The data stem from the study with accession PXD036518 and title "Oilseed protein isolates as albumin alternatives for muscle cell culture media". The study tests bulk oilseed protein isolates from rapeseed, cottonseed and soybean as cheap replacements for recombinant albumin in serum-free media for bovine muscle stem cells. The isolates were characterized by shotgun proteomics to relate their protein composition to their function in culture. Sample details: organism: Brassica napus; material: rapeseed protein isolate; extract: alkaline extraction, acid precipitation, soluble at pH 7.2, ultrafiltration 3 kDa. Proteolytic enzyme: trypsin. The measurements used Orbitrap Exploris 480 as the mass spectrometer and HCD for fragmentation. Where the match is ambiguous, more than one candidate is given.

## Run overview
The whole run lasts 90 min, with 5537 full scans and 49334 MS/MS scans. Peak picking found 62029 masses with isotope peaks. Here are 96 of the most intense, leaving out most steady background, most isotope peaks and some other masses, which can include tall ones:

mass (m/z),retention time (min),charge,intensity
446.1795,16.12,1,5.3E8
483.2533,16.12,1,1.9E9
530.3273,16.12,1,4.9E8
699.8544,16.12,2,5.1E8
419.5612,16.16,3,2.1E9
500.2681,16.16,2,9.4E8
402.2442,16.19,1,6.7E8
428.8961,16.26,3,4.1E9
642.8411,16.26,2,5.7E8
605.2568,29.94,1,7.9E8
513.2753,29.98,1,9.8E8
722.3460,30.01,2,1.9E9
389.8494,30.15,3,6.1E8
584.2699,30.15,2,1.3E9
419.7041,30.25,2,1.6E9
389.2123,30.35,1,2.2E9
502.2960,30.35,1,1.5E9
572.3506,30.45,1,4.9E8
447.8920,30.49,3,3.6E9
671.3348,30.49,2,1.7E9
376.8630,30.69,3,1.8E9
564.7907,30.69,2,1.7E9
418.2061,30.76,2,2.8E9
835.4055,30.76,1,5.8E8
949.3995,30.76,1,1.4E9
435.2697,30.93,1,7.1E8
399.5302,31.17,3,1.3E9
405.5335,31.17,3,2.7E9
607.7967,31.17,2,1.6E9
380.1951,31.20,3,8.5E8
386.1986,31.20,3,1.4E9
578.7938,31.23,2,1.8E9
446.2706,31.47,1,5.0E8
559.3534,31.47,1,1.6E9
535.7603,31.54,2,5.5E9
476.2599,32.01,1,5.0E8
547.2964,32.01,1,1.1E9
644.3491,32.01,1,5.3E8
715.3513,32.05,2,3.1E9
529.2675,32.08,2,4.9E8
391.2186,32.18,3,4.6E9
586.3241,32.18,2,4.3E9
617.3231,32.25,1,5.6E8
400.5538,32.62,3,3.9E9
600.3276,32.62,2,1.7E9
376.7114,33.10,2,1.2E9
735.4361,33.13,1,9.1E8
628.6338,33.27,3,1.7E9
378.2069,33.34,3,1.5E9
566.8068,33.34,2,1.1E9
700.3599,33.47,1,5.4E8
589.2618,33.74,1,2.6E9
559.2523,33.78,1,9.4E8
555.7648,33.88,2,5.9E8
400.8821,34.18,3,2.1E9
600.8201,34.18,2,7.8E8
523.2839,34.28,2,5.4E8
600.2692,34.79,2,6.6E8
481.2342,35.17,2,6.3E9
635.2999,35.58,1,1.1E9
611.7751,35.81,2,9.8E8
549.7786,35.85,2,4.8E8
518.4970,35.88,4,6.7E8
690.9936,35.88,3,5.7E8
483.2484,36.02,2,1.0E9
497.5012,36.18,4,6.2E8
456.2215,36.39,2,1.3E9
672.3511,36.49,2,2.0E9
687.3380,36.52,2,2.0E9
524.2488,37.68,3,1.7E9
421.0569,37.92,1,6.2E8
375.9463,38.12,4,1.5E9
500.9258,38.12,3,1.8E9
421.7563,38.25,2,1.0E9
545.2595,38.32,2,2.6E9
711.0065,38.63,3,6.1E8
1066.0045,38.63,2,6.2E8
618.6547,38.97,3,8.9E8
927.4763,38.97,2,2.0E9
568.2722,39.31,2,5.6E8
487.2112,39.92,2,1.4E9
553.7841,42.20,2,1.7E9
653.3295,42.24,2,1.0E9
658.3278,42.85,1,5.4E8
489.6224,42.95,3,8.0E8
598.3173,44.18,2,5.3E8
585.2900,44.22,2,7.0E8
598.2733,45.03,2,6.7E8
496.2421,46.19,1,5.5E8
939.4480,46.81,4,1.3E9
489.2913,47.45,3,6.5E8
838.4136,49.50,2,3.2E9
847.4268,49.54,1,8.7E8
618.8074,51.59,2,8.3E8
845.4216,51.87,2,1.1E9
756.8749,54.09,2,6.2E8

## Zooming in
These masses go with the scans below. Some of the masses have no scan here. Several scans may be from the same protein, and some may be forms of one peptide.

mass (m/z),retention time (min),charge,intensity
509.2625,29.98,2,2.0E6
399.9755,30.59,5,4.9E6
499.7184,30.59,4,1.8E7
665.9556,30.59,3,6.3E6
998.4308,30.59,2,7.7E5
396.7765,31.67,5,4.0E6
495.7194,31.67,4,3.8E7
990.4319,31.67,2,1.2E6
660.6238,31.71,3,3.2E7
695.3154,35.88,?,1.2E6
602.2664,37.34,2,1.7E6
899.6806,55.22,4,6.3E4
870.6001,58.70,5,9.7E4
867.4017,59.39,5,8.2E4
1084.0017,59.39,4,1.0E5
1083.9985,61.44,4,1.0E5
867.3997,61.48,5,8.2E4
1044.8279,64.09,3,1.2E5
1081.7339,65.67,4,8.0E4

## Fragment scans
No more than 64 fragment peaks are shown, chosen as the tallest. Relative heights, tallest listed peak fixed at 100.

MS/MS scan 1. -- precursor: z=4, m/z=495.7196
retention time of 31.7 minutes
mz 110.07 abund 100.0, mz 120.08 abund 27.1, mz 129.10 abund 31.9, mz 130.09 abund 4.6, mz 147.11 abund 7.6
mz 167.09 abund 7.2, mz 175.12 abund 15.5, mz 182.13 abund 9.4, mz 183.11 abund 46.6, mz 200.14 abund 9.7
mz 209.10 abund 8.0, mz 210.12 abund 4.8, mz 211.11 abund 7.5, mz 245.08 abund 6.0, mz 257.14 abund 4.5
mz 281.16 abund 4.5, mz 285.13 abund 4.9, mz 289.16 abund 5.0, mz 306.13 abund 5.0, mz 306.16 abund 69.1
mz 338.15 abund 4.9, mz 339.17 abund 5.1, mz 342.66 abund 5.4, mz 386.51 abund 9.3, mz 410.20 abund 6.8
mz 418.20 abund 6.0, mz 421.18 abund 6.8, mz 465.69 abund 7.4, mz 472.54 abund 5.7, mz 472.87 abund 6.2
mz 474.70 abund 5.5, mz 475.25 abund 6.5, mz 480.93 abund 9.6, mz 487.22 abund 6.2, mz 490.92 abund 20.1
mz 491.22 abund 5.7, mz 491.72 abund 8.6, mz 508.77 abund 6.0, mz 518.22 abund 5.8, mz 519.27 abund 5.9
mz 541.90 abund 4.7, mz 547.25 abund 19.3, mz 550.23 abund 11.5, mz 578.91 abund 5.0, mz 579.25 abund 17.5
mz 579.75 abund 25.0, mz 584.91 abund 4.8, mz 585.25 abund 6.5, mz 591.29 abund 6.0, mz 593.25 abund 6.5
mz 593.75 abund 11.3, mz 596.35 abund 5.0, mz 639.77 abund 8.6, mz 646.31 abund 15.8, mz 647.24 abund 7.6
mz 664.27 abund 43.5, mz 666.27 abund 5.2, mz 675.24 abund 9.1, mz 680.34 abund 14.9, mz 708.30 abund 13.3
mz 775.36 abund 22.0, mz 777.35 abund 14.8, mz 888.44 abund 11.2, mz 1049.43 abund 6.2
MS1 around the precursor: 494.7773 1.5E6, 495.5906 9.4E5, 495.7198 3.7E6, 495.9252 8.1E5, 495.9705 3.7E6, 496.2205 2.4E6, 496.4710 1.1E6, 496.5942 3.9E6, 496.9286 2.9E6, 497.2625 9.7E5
Candidates:
1. QVEAHHFC(cam)GHINEDMR [almost certain]
From: BnaC05g03600D protein (BnaC05g03600D, A0A078FAS4)
Identified fragments: Imm-H (110.07); Imm-F (120.08); y1 (175.12); a2 (200.14); internal AH (209.10); b2-H2O (210.12); b2-NH3 (211.11); internal ED (245.08); internal HF-CO (257.14); internal HF (285.13); y2 (306.16); internal EAH (338.15); b3-H2O (339.17); b6-H2O 2+ (342.66); b4-H2O (410.20); y3 (421.18); y11 3+ (472.54); y11 3+ M+1 (472.87); p-H2O 4+ (491.22); y12 3+ (518.22); y13 3+ (541.90); y4 (550.23); y14 3+ (584.91); y14 3+ M+1 (585.25); b10-H2O 2+ (593.25); b10-NH3 2+ (593.75); y10 2+ (639.77); y5-NH3 (647.24); y5 (664.27); y11 2+ (708.30); y6 (777.35)
Probably mixed in: KDEVKIEVEENR (3+), giving y2 (289.16); y3 (418.20); y4 (547.25); y5 (646.31); y6 (775.36); y7 (888.44)

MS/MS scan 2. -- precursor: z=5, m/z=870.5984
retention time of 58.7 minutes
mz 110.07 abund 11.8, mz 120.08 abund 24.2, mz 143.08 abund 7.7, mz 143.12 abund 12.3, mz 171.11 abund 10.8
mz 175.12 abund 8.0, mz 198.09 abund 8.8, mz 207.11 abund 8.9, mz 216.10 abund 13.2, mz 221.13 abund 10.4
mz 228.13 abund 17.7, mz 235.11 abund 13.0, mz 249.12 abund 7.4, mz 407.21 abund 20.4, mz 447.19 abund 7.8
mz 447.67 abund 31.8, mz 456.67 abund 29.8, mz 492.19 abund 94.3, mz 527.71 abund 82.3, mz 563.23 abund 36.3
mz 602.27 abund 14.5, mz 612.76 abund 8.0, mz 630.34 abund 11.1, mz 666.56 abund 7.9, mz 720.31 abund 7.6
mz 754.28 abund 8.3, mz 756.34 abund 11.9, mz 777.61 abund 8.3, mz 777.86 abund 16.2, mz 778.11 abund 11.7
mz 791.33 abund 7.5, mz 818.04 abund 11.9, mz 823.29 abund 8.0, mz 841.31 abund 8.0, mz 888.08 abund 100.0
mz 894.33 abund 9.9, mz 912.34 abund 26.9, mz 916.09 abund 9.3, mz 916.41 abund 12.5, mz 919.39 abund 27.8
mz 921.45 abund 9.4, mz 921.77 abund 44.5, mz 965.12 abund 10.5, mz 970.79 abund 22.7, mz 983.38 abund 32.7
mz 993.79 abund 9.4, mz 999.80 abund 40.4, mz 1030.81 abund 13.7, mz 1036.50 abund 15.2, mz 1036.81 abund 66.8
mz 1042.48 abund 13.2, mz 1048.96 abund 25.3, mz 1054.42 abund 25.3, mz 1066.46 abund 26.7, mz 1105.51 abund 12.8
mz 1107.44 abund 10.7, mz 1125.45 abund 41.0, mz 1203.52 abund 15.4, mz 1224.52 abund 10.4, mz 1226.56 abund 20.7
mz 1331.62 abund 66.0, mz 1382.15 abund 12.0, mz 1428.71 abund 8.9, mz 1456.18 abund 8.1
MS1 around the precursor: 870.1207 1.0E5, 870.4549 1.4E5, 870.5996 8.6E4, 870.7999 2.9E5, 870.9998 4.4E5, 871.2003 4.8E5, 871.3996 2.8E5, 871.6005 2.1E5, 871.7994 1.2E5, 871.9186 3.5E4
Candidates:
1. M(ox)GTSM(ox)VDSAAAAVQSFTPINQIHQHLC(cam)AFHFYAYDMTR [almost certain]
From: BnaC05g03600D protein (BnaC05g03600D, A0A078FAS4)
Identified fragments: Imm-H (110.07); Imm-F (120.08); internal AA (143.08); internal AV-CO (143.12); internal AV (171.11); y1 (175.12); internal QS-H2O (198.09); internal SF-CO (207.11); internal QS (216.10); internal FT-CO (221.13); internal VQ (228.13); internal SF (235.11); internal FT (249.12); y3 (407.21); y9 2+ (602.27); b7 (754.28); y6 (756.34); y12 2+ (791.33); y19 3+ (818.04); b8-H2O (823.29); b8 (841.31); y21 3+ (888.08); b9-H2O (894.33); b9 (912.34); y14 2+ (916.41); y7 (919.39); y22 3+ (921.77); y23 3+ (970.79); b10 (983.38); y24 3+ (999.80); y25 3+ (1042.48); y16 2+ (1048.96); b11 (1054.42); y8 (1066.46); y17 2+ (1105.51); b12-H2O (1107.44); b12 (1125.45); y9 (1203.52); b13 (1224.52); y19 2+ (1226.56); y21 2+ (1331.62); y22 2+ (1382.15)

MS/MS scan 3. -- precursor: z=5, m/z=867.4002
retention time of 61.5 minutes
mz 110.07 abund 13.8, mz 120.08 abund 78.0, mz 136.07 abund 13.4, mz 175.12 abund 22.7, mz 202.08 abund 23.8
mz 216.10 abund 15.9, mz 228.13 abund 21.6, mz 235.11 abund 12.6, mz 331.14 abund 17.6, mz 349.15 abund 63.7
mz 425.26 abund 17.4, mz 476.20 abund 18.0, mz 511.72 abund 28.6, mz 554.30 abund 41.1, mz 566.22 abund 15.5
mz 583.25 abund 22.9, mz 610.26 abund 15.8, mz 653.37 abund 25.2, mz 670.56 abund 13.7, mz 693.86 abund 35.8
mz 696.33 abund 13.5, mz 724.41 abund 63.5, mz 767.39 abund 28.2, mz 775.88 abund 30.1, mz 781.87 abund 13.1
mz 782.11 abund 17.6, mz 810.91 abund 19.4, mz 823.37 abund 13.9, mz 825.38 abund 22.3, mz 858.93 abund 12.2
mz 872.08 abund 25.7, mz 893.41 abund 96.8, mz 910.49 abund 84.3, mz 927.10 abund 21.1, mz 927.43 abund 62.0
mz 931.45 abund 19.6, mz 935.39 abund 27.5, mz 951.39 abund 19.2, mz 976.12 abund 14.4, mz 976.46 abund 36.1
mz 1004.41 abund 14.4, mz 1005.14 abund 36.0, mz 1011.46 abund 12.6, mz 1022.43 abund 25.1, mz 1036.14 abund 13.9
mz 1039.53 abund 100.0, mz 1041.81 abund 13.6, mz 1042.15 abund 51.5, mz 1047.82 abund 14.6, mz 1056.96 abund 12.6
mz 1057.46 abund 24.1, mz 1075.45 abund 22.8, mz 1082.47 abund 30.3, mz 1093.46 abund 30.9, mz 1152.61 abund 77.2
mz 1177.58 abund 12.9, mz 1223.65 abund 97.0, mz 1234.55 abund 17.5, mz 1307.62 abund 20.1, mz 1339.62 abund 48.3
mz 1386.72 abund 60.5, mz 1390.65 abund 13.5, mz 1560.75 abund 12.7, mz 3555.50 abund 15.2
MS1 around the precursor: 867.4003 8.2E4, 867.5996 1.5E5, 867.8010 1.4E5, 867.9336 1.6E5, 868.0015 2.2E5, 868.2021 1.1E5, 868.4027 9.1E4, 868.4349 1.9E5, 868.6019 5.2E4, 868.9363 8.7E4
Candidates:
1. MGTSMVDSAAAAVQSFTPINQIHQHLC(cam)AFHFYAYDM(ox)TR [highly likely]
From: BnaC05g03600D protein (BnaC05g03600D, A0A078FAS4)
Identified fragments: Imm-H (110.07); Imm-F (120.08); Imm-Y (136.07); y1 (175.12); y9 2+ (610.26); y19 3+ (823.37); y21 3+ (893.41); y22 3+ (927.10); y22 3+ M+1 (927.43); y7 (935.39); b10 (951.39); y23 3+ (976.12); y23 3+ M+1 (976.46); b11-H2O (1004.41); y24 3+ (1005.14); b11 (1022.43); y25 3+ (1047.82); y16 2+ (1056.96); y16 2+ M+1 (1057.46); b12-H2O (1075.45); b12 (1093.46); y19 2+ (1234.55); y21-CH4SO 2+ (1307.62); y21 2+ (1339.62)
Probably mixed in: NSFYALEWAVEHLR (2+), giving b2 (202.08); b3 (349.15); y3 (425.26); y4 (554.30); b5 (583.25); y5 (653.37); b6 (696.33); y6 (724.41); b7 (825.38); y7 (910.49); y8 (1039.53); y9 (1152.61); y10 (1223.65); y11 (1386.72); b13 (1560.75)

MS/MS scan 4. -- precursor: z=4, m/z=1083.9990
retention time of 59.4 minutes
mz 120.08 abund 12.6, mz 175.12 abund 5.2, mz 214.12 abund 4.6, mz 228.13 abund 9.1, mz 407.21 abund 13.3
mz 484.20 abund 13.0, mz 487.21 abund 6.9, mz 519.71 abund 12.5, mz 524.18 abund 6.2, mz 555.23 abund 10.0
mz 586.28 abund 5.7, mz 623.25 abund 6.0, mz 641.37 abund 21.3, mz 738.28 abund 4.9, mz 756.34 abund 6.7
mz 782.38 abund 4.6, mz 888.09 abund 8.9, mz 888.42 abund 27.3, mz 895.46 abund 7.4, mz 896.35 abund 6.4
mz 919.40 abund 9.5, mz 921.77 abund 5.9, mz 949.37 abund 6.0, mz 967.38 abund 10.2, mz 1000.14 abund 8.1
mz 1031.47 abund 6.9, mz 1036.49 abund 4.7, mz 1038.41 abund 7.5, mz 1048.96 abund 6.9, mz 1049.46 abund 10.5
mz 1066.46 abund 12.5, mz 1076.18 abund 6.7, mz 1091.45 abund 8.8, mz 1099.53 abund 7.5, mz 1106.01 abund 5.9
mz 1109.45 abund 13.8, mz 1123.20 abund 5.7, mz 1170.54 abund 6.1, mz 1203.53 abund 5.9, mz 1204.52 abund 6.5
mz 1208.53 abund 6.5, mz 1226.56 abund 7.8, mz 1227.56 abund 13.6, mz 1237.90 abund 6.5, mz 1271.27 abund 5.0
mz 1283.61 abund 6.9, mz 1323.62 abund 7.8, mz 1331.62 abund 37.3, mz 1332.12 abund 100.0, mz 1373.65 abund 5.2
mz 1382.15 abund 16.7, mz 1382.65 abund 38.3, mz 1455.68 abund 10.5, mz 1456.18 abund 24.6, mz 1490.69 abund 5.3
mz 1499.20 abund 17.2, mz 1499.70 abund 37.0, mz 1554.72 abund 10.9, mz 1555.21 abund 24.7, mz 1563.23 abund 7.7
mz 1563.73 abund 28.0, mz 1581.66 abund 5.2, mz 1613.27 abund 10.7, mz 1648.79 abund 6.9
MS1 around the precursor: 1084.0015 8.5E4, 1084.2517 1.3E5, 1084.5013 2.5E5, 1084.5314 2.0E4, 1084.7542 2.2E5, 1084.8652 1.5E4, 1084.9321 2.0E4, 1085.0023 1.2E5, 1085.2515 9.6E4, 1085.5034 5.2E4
Against scan 2, this peptide measures about 15.99 Da lighter. Recurring here: scan 2's y8, y9, y16 2+, y19 2+, y21 2+, y21 3+, y22 2+ and y22 3+. Shifted by that mass: that scan's b7 to 738.28, b9 to 896.35, b10 to 967.38, b12 to 1109.45, b13 to 1208.53.
Candidates:
1. M(ox)GTSMVDSAAAAVQSFTPINQIHQHLC(cam)AFHFYAYDMTR [highly likely]
2. MGTSM(ox)VDSAAAAVQSFTPINQIHQHLC(cam)AFHFYAYDMTR [less likely]
From: BnaC05g03600D protein (BnaC05g03600D, A0A078FAS4)
Identified fragments for the first candidate: Imm-F (120.08); y1 (175.12); internal AAA (214.12); y3 (407.21); b5 (524.18); b6 (623.25); b7 (738.28); y6 (756.34); y21 3+ (888.09); y21 3+ M+1 (888.42); b9 (896.35); y7 (919.40); y22 3+ (921.77); b10-H2O (949.37); b10 (967.38); y16 2+ (1048.96); y16 2+ M+1 (1049.46); y8 (1066.46); b12-H2O (1091.45); b12 (1109.45); y9 (1203.53); y9 M+1 (1204.52); b13 (1208.53); y19 2+ (1226.56); y21 2+ (1331.62); y21 2+ M+1 (1332.12); y22-NH3 2+ (1373.65); y22 2+ (1382.15); y22 2+ M+1 (1382.65); y23 2+ (1455.68); y23 2+ M+1 (1456.18); y24-NH3 2+ (1490.69); y24 2+ (1499.20); y24 2+ M+1 (1499.70); y25-NH3 2+ (1554.72); y25-NH3 2+ M+1 (1555.21); y25 2+ (1563.23); y12 (1581.66)

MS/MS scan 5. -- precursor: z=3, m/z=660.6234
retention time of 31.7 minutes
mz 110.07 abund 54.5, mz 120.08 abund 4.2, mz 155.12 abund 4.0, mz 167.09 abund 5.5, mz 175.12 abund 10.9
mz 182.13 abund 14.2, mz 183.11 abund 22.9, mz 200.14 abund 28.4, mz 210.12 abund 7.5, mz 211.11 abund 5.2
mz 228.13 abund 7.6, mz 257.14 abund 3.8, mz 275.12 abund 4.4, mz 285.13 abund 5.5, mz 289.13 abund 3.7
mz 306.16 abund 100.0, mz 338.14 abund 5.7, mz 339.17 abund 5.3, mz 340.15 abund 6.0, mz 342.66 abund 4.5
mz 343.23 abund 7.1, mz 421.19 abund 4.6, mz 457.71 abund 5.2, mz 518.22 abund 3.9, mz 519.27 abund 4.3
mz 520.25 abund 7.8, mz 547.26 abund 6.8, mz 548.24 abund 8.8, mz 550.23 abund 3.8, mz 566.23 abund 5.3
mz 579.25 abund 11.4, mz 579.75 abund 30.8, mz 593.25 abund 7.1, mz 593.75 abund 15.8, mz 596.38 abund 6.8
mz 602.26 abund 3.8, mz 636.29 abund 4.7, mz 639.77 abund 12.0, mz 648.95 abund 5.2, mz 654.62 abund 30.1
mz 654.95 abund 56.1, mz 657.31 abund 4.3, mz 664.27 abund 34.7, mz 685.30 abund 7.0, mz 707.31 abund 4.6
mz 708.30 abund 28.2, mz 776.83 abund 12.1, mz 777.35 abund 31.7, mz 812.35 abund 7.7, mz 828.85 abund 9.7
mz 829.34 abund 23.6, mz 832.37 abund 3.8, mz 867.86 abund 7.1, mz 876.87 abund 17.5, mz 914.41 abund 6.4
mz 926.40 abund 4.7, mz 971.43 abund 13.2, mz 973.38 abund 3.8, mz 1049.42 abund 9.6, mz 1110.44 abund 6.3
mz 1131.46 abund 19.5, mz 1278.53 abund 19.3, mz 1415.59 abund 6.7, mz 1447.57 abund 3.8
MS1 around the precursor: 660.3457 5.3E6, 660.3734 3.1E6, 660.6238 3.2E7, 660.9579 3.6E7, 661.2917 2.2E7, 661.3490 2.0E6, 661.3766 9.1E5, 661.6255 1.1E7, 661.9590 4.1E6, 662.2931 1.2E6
Same neutral mass as scan 1, at another charge and at about the same time. Recurring here: scan 1's y1, y2, y3, y4, y5, y6, y10 2+ and y11 2+.
Candidates:
1. QVEAHHFC(cam)GHINEDMR [almost certain]
From: BnaC05g03600D protein (BnaC05g03600D, A0A078FAS4)
Identified fragments: Imm-H (110.07); Imm-F (120.08); y1 (175.12); a2 (200.14); b2-H2O (210.12); b2-NH3 (211.11); b2 (228.13); internal HF-CO (257.14); internal HH (275.12); internal HF (285.13); y2-NH3 (289.13); y2 (306.16); internal EAH (338.14); b3-H2O (339.17); b3-NH3 (340.15); b6-H2O 2+ (342.66); y3 (421.19); y7 2+ (457.71); b5-H2O (547.26); b5-NH3 (548.24); y4 (550.23); y9 2+ (566.23); b10-H2O 2+ (593.25); b10-NH3 2+ (593.75); b10 2+ (602.26); y10 2+ (639.77); p-H2O 3+ (654.62); p-NH3 3+ (654.95); y5 (664.27); b6-NH3 (685.30); b12-NH3 2+ (707.31); y11 2+ (708.30); y12 2+ (776.83); y6 (777.35); y13 2+ (812.35); b14-H2O 2+ (828.85); b14-NH3 2+ (829.34); b7-NH3 (832.37); y14-H2O 2+ (867.86); y14 2+ (876.87); y7 (914.41); y15 2+ (926.40); y8 (971.43); b9-NH3 (1049.42); y9 (1131.46); y10 (1278.53); y11 (1415.59)

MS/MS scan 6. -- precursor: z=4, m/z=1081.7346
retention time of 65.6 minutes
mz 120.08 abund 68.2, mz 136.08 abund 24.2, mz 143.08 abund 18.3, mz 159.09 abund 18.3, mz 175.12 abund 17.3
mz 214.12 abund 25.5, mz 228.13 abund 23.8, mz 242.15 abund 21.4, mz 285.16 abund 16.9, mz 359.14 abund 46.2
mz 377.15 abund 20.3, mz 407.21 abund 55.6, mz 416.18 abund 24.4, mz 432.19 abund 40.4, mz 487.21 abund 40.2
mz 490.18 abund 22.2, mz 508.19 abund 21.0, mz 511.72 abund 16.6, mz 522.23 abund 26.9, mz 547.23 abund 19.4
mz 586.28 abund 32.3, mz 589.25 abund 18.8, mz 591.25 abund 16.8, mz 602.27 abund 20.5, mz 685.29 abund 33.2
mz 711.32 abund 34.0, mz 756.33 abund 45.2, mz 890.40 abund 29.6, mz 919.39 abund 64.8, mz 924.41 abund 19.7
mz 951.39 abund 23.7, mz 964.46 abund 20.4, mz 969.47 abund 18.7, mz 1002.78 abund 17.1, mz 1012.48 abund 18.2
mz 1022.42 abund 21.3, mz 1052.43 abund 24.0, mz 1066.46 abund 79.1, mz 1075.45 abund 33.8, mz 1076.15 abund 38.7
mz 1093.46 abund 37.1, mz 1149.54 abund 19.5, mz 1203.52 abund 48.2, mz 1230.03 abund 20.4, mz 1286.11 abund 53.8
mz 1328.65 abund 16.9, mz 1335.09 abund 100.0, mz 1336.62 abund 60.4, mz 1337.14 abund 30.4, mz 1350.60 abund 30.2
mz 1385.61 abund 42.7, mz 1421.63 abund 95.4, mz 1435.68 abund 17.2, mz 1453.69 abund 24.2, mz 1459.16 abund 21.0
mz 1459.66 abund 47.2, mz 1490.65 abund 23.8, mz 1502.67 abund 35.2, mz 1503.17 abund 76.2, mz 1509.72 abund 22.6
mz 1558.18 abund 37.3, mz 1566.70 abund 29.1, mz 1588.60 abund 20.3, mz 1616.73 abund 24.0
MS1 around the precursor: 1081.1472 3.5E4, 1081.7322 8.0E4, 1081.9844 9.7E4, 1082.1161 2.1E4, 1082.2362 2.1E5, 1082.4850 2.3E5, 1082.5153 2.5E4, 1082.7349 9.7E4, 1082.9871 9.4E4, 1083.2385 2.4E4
Candidates:
1. MGTSMVDSAAAAVQSFTPINQIHQH(ox)LC(triox)AFHFYAYDMTR [less likely]
2. MGTSMVDSAAAAVQSFTPINQIH(ox)QHLC(triox)AFHFYAYDMTR [less likely]
From: BnaC05g03600D protein (BnaC05g03600D, A0A078FAS4), if the peptide is right
Identified fragments for the first candidate: Imm-F (120.08); Imm-Y (136.08); internal AA (143.08); y1 (175.12); internal AAA (214.12); internal VQ (228.13); internal QI (242.15); internal AAAA (285.16); b4-H2O (359.14); b4 (377.15); y3 (407.21); b5-H2O (490.18); b5 (508.19); y4 (522.23); b6-H2O (589.25); y9 2+ (602.27); y5 (685.29); y11 2+ (711.32); y6 (756.33); y21 3+ (890.40); y7 (919.39); b10 (951.39); b11 (1022.42); y16 2+ (1052.43); y8 (1066.46); b12-H2O (1075.45); b12 (1093.46); y9 (1203.52); y19 2+ (1230.03); y21 2+ (1335.09); y10 (1350.60); y22 2+ (1385.61); y11 (1421.63); y23 2+ (1459.16); y23 2+ M+1 (1459.66); y24 2+ (1502.67); y24 2+ M+1 (1503.17); y25-NH3 2+ (1558.18); y25 2+ (1566.70)

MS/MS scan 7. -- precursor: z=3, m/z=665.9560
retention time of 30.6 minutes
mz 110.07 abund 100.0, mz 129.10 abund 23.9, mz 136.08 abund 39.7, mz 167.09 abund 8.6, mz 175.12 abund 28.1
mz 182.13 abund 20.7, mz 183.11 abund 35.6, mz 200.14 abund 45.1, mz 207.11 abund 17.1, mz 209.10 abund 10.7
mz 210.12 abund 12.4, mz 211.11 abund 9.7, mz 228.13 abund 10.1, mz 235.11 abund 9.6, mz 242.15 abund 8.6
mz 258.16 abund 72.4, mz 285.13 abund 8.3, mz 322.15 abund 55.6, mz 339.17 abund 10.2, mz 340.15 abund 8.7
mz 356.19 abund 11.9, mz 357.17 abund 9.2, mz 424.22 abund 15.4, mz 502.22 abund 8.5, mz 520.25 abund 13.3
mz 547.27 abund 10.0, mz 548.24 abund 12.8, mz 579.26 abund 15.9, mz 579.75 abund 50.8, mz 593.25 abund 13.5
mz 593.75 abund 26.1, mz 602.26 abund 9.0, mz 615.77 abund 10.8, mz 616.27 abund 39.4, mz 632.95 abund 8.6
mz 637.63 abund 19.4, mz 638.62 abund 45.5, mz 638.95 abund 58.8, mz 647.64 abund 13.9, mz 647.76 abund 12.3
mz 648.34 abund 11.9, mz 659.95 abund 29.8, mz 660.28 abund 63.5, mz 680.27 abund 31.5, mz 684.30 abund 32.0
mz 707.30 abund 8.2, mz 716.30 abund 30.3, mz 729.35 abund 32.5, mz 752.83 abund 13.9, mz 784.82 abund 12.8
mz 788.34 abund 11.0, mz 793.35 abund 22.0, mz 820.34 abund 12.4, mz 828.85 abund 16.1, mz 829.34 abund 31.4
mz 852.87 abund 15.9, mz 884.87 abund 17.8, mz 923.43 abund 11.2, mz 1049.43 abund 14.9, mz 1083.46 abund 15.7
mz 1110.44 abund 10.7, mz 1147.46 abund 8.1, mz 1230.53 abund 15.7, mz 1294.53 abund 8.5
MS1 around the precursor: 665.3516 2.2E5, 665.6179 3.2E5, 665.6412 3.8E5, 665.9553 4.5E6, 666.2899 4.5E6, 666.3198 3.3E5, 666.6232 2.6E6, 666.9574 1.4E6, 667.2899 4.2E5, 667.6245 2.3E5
Compared with scan 1, the neutral mass is about 16.00 Da heavier. Recurring here: that scan's y1. Moved by the same mass, divided by the ion's charge: scan 1's y2 to 322.15, y5 to 680.27, y6 to 793.35, y10 2+ to 647.76, y11 2+ to 716.30.
Candidates:
1. QVEAHHFC(cam)GHINEDM(ox)R [almost certain]
From: BnaC05g03600D protein (BnaC05g03600D, A0A078FAS4)
Identified fragments: Imm-H (110.07); y1 (175.12); a2 (200.14); internal AH (209.10); b2-H2O (210.12); b2-NH3 (211.11); b2 (228.13); y2-CH4SO (258.16); internal HF (285.13); y2 (322.15); b3-H2O (339.17); b3-NH3 (340.15); b3 (357.17); y4-CH4SO (502.22); b5-H2O (547.27); b5-NH3 (548.24); b10-H2O 2+ (593.25); b10-NH3 2+ (593.75); b10 2+ (602.26); y10-CH4SO 2+ (615.77); y5-CH4SO (616.27); y10 2+ (647.76); p-H2O 3+ (659.95); p-NH3 3+ (660.28); y5 (680.27); y11-CH4SO 2+ (684.30); b12-NH3 2+ (707.30); y11 2+ (716.30); y6-CH4SO (729.35); y12-CH4SO 2+ (752.83); y12 2+ (784.82); y13-CH4SO 2+ (788.34); y6 (793.35); y13 2+ (820.34); b14-H2O 2+ (828.85); b14-NH3 2+ (829.34); y14-CH4SO 2+ (852.87); y14 2+ (884.87); y8-CH4SO (923.43); b9-NH3 (1049.43); y9-CH4SO (1083.46); y9 (1147.46); y10-CH4SO (1230.53); y10 (1294.53)

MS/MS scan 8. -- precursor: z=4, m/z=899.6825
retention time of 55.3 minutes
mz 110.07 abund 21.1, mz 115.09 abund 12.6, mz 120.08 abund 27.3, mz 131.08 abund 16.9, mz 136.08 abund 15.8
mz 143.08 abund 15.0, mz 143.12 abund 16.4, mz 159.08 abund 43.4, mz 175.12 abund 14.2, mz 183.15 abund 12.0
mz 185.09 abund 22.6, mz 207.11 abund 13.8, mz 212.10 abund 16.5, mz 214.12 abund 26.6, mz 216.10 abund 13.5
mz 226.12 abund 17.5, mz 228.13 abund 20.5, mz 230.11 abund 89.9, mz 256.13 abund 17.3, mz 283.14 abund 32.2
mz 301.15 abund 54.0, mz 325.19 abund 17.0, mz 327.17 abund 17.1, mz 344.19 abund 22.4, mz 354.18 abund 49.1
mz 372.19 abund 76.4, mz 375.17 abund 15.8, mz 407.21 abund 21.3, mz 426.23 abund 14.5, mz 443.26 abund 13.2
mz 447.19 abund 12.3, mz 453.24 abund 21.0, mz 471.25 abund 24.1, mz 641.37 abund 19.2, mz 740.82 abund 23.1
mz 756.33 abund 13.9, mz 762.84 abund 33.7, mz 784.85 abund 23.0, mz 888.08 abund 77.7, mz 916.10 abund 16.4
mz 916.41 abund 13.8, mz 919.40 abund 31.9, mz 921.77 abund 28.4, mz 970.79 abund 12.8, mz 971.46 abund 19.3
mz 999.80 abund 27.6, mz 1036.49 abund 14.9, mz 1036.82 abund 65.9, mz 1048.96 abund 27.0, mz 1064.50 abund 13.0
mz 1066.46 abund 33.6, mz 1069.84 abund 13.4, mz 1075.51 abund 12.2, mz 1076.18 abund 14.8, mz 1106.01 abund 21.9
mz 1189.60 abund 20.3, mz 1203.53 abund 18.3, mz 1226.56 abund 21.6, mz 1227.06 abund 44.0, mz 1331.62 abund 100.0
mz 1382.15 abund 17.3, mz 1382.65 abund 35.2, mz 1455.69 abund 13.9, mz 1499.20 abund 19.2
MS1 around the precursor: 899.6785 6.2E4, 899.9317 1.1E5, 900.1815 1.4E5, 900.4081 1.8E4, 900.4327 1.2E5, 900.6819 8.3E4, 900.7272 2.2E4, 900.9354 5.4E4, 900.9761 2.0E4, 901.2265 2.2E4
Against scan 4, the neutral mass is about 737.27 Da lighter. The peaks in common include scan 4's y16 2+, y19 2+, y21 2+, y21 3+, y22 2+, y22 3+, y23 2+ and y24 2+. Moved by the same mass: scan 4's b9 to 159.08 (b2 here), b10 to 230.11 (b3 here), b12 to 372.19 (b5 here), b13 to 471.25 (b6 here).
Candidates:
1. SAAAAVQSFTPINQIHQHLC(cam)AFHFYAYDMTR [almost certain]
From: BnaC05g03600D protein (BnaC05g03600D, A0A078FAS4)
Identified fragments: Imm-H (110.07); internal AA-CO (115.09); Imm-F (120.08); a2 (131.08); Imm-Y (136.08); internal AA (143.08); b2 (159.08); y1 (175.12); b3-H2O (212.10); internal AAA (214.12); internal QS (216.10); internal VQ (228.13); b3 (230.11); b4-H2O (283.14); b4 (301.15); internal PIN (325.19); a5 (344.19); b5-H2O (354.18); b5 (372.19); y3 (407.21); internal TPIN (426.23); a6 (443.26); b6-H2O (453.24); b6 (471.25); y6 (756.33); y21 3+ (888.08); y14 2+ (916.41); y7 (919.40); y22 3+ (921.77); y23 3+ (970.79); y24 3+ (999.80); y16 2+ (1048.96); y8 (1066.46); y26 3+ (1075.51); y9 (1203.53); y19 2+ (1226.56); y19 2+ M+1 (1227.06); y21 2+ (1331.62); y22 2+ (1382.15); y22 2+ M+1 (1382.65); y23 2+ (1455.69); y24 2+ (1499.20)

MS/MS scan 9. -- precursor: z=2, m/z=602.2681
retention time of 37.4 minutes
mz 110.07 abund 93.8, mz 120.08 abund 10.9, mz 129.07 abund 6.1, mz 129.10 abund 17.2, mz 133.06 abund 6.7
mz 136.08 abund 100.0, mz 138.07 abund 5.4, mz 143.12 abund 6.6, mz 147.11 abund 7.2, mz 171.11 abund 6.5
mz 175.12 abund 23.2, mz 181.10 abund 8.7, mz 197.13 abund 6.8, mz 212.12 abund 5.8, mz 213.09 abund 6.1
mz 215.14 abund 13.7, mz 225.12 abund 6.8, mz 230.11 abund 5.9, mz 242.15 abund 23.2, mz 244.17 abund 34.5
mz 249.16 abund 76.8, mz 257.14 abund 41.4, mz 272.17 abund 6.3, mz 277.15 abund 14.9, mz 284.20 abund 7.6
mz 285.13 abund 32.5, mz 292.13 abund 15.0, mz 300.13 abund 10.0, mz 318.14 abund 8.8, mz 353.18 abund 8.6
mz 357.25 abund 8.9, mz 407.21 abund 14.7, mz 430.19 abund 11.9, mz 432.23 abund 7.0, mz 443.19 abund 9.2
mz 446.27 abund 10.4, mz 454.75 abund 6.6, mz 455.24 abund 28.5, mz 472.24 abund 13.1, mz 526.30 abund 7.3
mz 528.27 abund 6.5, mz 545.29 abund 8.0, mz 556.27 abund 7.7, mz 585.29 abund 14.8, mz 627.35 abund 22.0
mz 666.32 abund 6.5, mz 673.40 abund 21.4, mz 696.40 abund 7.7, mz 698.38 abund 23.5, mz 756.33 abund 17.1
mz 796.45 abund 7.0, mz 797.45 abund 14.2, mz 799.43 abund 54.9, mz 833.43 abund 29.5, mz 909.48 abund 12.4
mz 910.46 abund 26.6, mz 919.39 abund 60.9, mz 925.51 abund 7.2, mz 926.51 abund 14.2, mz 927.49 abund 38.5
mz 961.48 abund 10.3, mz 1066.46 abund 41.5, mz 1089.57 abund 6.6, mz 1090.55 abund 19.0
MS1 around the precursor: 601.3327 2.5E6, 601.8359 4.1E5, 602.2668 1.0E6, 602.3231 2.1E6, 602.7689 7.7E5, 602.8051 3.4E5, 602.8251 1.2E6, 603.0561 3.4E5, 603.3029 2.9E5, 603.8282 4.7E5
Compared with scan 8, the neutral mass is about 2392.18 Da lighter. Shared peaks include scan 8's y1, y3, y6, y7 and y8.
Candidates:
1. HFYAYDMTR [almost certain]
From: BnaC05g03600D protein (BnaC05g03600D, A0A078FAS4)
Identified fragments: Imm-H (110.07); Imm-F (120.08); Imm-Y (136.08); y1 (175.12); a2 (257.14); b2 (285.13); y3 (407.21); b3-H2O (430.19); y6 (756.33); y7 (919.39); y8 (1066.46)

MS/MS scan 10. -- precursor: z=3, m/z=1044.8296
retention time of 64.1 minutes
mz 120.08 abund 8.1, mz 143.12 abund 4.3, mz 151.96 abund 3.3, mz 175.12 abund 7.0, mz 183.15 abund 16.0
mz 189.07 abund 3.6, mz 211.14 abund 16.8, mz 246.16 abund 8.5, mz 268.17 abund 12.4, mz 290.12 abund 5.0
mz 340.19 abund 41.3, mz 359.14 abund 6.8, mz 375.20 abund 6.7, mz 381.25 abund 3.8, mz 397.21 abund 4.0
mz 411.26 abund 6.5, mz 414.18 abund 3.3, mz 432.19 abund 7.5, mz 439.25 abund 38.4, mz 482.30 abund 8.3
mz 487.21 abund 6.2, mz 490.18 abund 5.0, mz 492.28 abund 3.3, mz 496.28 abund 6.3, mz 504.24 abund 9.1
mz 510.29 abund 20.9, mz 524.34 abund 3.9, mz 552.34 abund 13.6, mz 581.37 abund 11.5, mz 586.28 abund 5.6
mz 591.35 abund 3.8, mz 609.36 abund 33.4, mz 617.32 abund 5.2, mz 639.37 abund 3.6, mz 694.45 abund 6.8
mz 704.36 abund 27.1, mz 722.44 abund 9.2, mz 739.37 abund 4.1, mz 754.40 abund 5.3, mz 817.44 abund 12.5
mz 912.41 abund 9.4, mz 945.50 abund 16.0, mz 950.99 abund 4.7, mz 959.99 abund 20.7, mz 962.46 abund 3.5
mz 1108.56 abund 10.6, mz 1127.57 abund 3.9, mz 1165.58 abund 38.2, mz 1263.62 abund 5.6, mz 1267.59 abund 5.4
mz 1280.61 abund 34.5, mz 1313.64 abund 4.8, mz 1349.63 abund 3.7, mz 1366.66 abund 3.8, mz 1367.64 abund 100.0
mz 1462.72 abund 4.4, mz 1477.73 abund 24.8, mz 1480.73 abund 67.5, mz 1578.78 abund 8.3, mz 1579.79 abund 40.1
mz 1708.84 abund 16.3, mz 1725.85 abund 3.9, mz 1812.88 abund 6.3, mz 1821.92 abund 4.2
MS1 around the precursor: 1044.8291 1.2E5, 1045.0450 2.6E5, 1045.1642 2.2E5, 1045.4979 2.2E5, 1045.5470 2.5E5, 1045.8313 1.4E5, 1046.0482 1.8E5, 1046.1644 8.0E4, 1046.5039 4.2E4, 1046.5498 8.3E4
Candidates:
1. MGTSMVDSAAAAVQSFTPINQIHQHLC(cam)AF [highly likely]
From: BnaC05g03600D protein (BnaC05g03600D, A0A078FAS4)
Identified fragments: Imm-F (120.08); b2 (189.07); b3 (290.12); b4-H2O (359.14); b5-H2O (490.18); y12 2+ (739.37); y7 (912.41); y16-NH3 2+ (962.46); y23 2+ (1263.62); y10 (1267.59); y12 (1477.73); y13 (1578.78); y14 (1725.85); y15 (1812.88)

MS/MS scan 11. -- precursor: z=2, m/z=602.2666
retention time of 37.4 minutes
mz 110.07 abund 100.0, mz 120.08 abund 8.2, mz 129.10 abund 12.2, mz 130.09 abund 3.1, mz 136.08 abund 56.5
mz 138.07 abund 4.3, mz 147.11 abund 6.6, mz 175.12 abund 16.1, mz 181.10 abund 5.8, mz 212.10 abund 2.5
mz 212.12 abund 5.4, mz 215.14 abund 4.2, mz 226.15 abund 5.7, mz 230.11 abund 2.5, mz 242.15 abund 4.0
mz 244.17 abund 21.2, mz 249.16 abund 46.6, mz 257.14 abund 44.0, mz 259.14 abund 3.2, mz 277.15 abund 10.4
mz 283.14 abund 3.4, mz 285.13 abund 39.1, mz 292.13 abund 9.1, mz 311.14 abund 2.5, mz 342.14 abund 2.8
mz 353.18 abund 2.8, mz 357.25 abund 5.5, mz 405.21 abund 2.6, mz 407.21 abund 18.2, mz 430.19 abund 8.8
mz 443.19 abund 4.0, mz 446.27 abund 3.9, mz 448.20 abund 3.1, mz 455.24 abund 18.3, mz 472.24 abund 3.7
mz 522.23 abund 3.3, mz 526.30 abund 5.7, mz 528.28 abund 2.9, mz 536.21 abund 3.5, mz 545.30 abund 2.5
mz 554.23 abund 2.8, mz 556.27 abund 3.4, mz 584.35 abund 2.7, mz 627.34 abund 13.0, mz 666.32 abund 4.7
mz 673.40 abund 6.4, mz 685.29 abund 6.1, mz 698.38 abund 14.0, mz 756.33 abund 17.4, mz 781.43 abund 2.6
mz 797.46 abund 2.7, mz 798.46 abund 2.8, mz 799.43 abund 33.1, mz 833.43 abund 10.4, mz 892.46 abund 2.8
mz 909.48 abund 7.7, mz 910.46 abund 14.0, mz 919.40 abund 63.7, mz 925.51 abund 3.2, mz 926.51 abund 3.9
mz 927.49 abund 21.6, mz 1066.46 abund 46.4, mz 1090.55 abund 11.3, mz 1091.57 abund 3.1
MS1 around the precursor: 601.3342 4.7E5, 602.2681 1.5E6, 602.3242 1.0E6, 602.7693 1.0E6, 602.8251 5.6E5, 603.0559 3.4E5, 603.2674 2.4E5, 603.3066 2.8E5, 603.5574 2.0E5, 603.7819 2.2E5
The same precursor as scan 9 and at about the same time. The peaks in common include scan 9's b2, y1, y3, y6, y7 and y8.
Candidates:
1. HFYAYDMTR [almost certain]
From: BnaC05g03600D protein (BnaC05g03600D, A0A078FAS4)
Identified fragments: Imm-H (110.07); Imm-F (120.08); Imm-Y (136.08); y1 (175.12); a2 (257.14); y2-NH3 (259.14); internal FY-CO (283.14); b2 (285.13); internal FY (311.14); y3 (407.21); b3-H2O (430.19); b3 (448.20); y4 (522.23); y5 (685.29); y6 (756.33); y7 (919.40); y8 (1066.46)

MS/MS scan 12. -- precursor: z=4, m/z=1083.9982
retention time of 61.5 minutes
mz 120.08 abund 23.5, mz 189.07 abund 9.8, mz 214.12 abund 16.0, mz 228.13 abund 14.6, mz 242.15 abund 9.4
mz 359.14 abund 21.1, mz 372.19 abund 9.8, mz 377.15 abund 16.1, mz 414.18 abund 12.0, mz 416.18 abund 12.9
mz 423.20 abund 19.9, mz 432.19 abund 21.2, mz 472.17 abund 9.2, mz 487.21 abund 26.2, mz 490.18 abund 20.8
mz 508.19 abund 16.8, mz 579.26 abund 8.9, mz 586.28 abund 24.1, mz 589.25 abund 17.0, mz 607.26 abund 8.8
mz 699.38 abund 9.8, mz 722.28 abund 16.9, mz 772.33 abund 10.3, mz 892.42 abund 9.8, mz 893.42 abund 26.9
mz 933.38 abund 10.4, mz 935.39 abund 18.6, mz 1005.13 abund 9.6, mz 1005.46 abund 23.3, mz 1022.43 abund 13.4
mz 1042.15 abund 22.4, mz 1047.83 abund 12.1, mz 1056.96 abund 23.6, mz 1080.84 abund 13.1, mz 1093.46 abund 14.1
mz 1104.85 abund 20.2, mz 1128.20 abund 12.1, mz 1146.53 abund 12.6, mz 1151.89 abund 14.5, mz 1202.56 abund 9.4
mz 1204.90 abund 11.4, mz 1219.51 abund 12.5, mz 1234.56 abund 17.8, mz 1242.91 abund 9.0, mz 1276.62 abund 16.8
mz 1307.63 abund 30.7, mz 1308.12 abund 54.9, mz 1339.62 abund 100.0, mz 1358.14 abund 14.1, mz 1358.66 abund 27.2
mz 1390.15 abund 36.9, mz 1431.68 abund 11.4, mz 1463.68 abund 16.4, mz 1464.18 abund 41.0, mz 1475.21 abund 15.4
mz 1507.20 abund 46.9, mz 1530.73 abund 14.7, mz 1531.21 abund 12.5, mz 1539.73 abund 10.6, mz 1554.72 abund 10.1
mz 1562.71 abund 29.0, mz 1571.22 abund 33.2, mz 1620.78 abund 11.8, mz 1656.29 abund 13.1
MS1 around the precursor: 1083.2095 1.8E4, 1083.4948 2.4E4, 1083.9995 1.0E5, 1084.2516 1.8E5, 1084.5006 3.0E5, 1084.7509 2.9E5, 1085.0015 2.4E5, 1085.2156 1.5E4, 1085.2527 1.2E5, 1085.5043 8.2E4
The same neutral mass as scan 3, in a different charge state and at about the same time. Recurring here: scan 3's b12, y7, y16 2+, y19 2+, y21 2+, y21 3+, y24 3+ and y25 3+.
Candidates:
1. MGTSMVDSAAAAVQSFTPINQIHQHLC(cam)AFHFYAYDM(ox)TR [almost certain]
From: BnaC05g03600D protein (BnaC05g03600D, A0A078FAS4)
Identified fragments: Imm-F (120.08); b2 (189.07); internal AAA (214.12); internal VQ (228.13); internal QI (242.15); b4-H2O (359.14); b4 (377.15); y3 (423.20); b5-H2O (490.18); b5 (508.19); a6 (579.26); b6-H2O (589.25); b6 (607.26); b7 (722.28); y6 (772.33); y21 3+ (893.42); b10-H2O (933.38); y7 (935.39); y24 3+ (1005.13); y24 3+ M+1 (1005.46); b11 (1022.43); y25 3+ (1047.83); y16 2+ (1056.96); y26 3+ (1080.84); b12 (1093.46); y28 3+ (1128.20); y29 3+ (1151.89); y19-CH4SO 2+ (1202.56); y9 (1219.51); y19 2+ (1234.56); y32 3+ (1242.91); y21-CH4SO 2+ (1307.63); y21-CH4SO 2+ M+1 (1308.12); y21 2+ (1339.62); y22-CH4SO 2+ (1358.14); y22 2+ (1390.15); y23-CH4SO 2+ (1431.68); y23 2+ (1463.68); y23 2+ M+1 (1464.18); y24-CH4SO 2+ (1475.21); y24 2+ (1507.20); y25-NH3 2+ (1562.71); y25 2+ (1571.22)

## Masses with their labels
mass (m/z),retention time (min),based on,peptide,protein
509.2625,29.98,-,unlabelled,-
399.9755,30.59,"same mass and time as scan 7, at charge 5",QVEAHHFC(cam)GHINEDM(ox)R,BnaC05g03600D protein (A0A078FAS4)
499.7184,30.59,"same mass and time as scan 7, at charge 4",QVEAHHFC(cam)GHINEDM(ox)R,BnaC05g03600D protein (A0A078FAS4)
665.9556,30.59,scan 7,QVEAHHFC(cam)GHINEDM(ox)R,BnaC05g03600D protein (A0A078FAS4)
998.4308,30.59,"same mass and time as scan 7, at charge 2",QVEAHHFC(cam)GHINEDM(ox)R,BnaC05g03600D protein (A0A078FAS4)
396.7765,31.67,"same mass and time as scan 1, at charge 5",QVEAHHFC(cam)GHINEDMR,BnaC05g03600D protein (A0A078FAS4)
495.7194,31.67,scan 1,QVEAHHFC(cam)GHINEDMR,BnaC05g03600D protein (A0A078FAS4)
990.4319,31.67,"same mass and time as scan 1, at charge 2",QVEAHHFC(cam)GHINEDMR,BnaC05g03600D protein (A0A078FAS4)
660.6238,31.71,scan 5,QVEAHHFC(cam)GHINEDMR,BnaC05g03600D protein (A0A078FAS4)
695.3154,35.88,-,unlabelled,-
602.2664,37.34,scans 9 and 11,HFYAYDMTR,BnaC05g03600D protein (A0A078FAS4)
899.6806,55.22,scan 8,SAAAAVQSFTPINQIHQHLC(cam)AFHFYAYDMTR,BnaC05g03600D protein (A0A078FAS4)
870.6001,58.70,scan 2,M(ox)GTSM(ox)VDSAAAAVQSFTPINQIHQHLC(cam)AFHFYAYDMTR,BnaC05g03600D protein (A0A078FAS4)
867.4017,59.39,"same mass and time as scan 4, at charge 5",M(ox)GTSMVDSAAAAVQSFTPINQIHQHLC(cam)AFHFYAYDMTR (site uncertain),BnaC05g03600D protein (A0A078FAS4)
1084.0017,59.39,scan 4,M(ox)GTSMVDSAAAAVQSFTPINQIHQHLC(cam)AFHFYAYDMTR (site uncertain),BnaC05g03600D protein (A0A078FAS4)
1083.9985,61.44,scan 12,MGTSMVDSAAAAVQSFTPINQIHQHLC(cam)AFHFYAYDM(ox)TR,BnaC05g03600D protein (A0A078FAS4)
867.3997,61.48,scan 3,MGTSMVDSAAAAVQSFTPINQIHQHLC(cam)AFHFYAYDM(ox)TR,BnaC05g03600D protein (A0A078FAS4)
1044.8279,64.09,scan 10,MGTSMVDSAAAAVQSFTPINQIHQHLC(cam)AF,BnaC05g03600D protein (A0A078FAS4)
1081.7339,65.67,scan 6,MGTSMVDSAAAAVQSFTPINQIHQH(ox)LC(triox)AFHFYAYDMTR (only a guess),"BnaC05g03600D protein (A0A078FAS4), if the peptide is right"

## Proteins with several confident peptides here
- Scans 1, 2, 3, 4, 5, 7, 8, 9, 10, 11 and 12: 5 peptides of BnaC05g03600D protein (BnaC05g03600D, A0A078FAS4). These scans cover residues 22-75 of its 241 residues. Scan 6 may belong here too.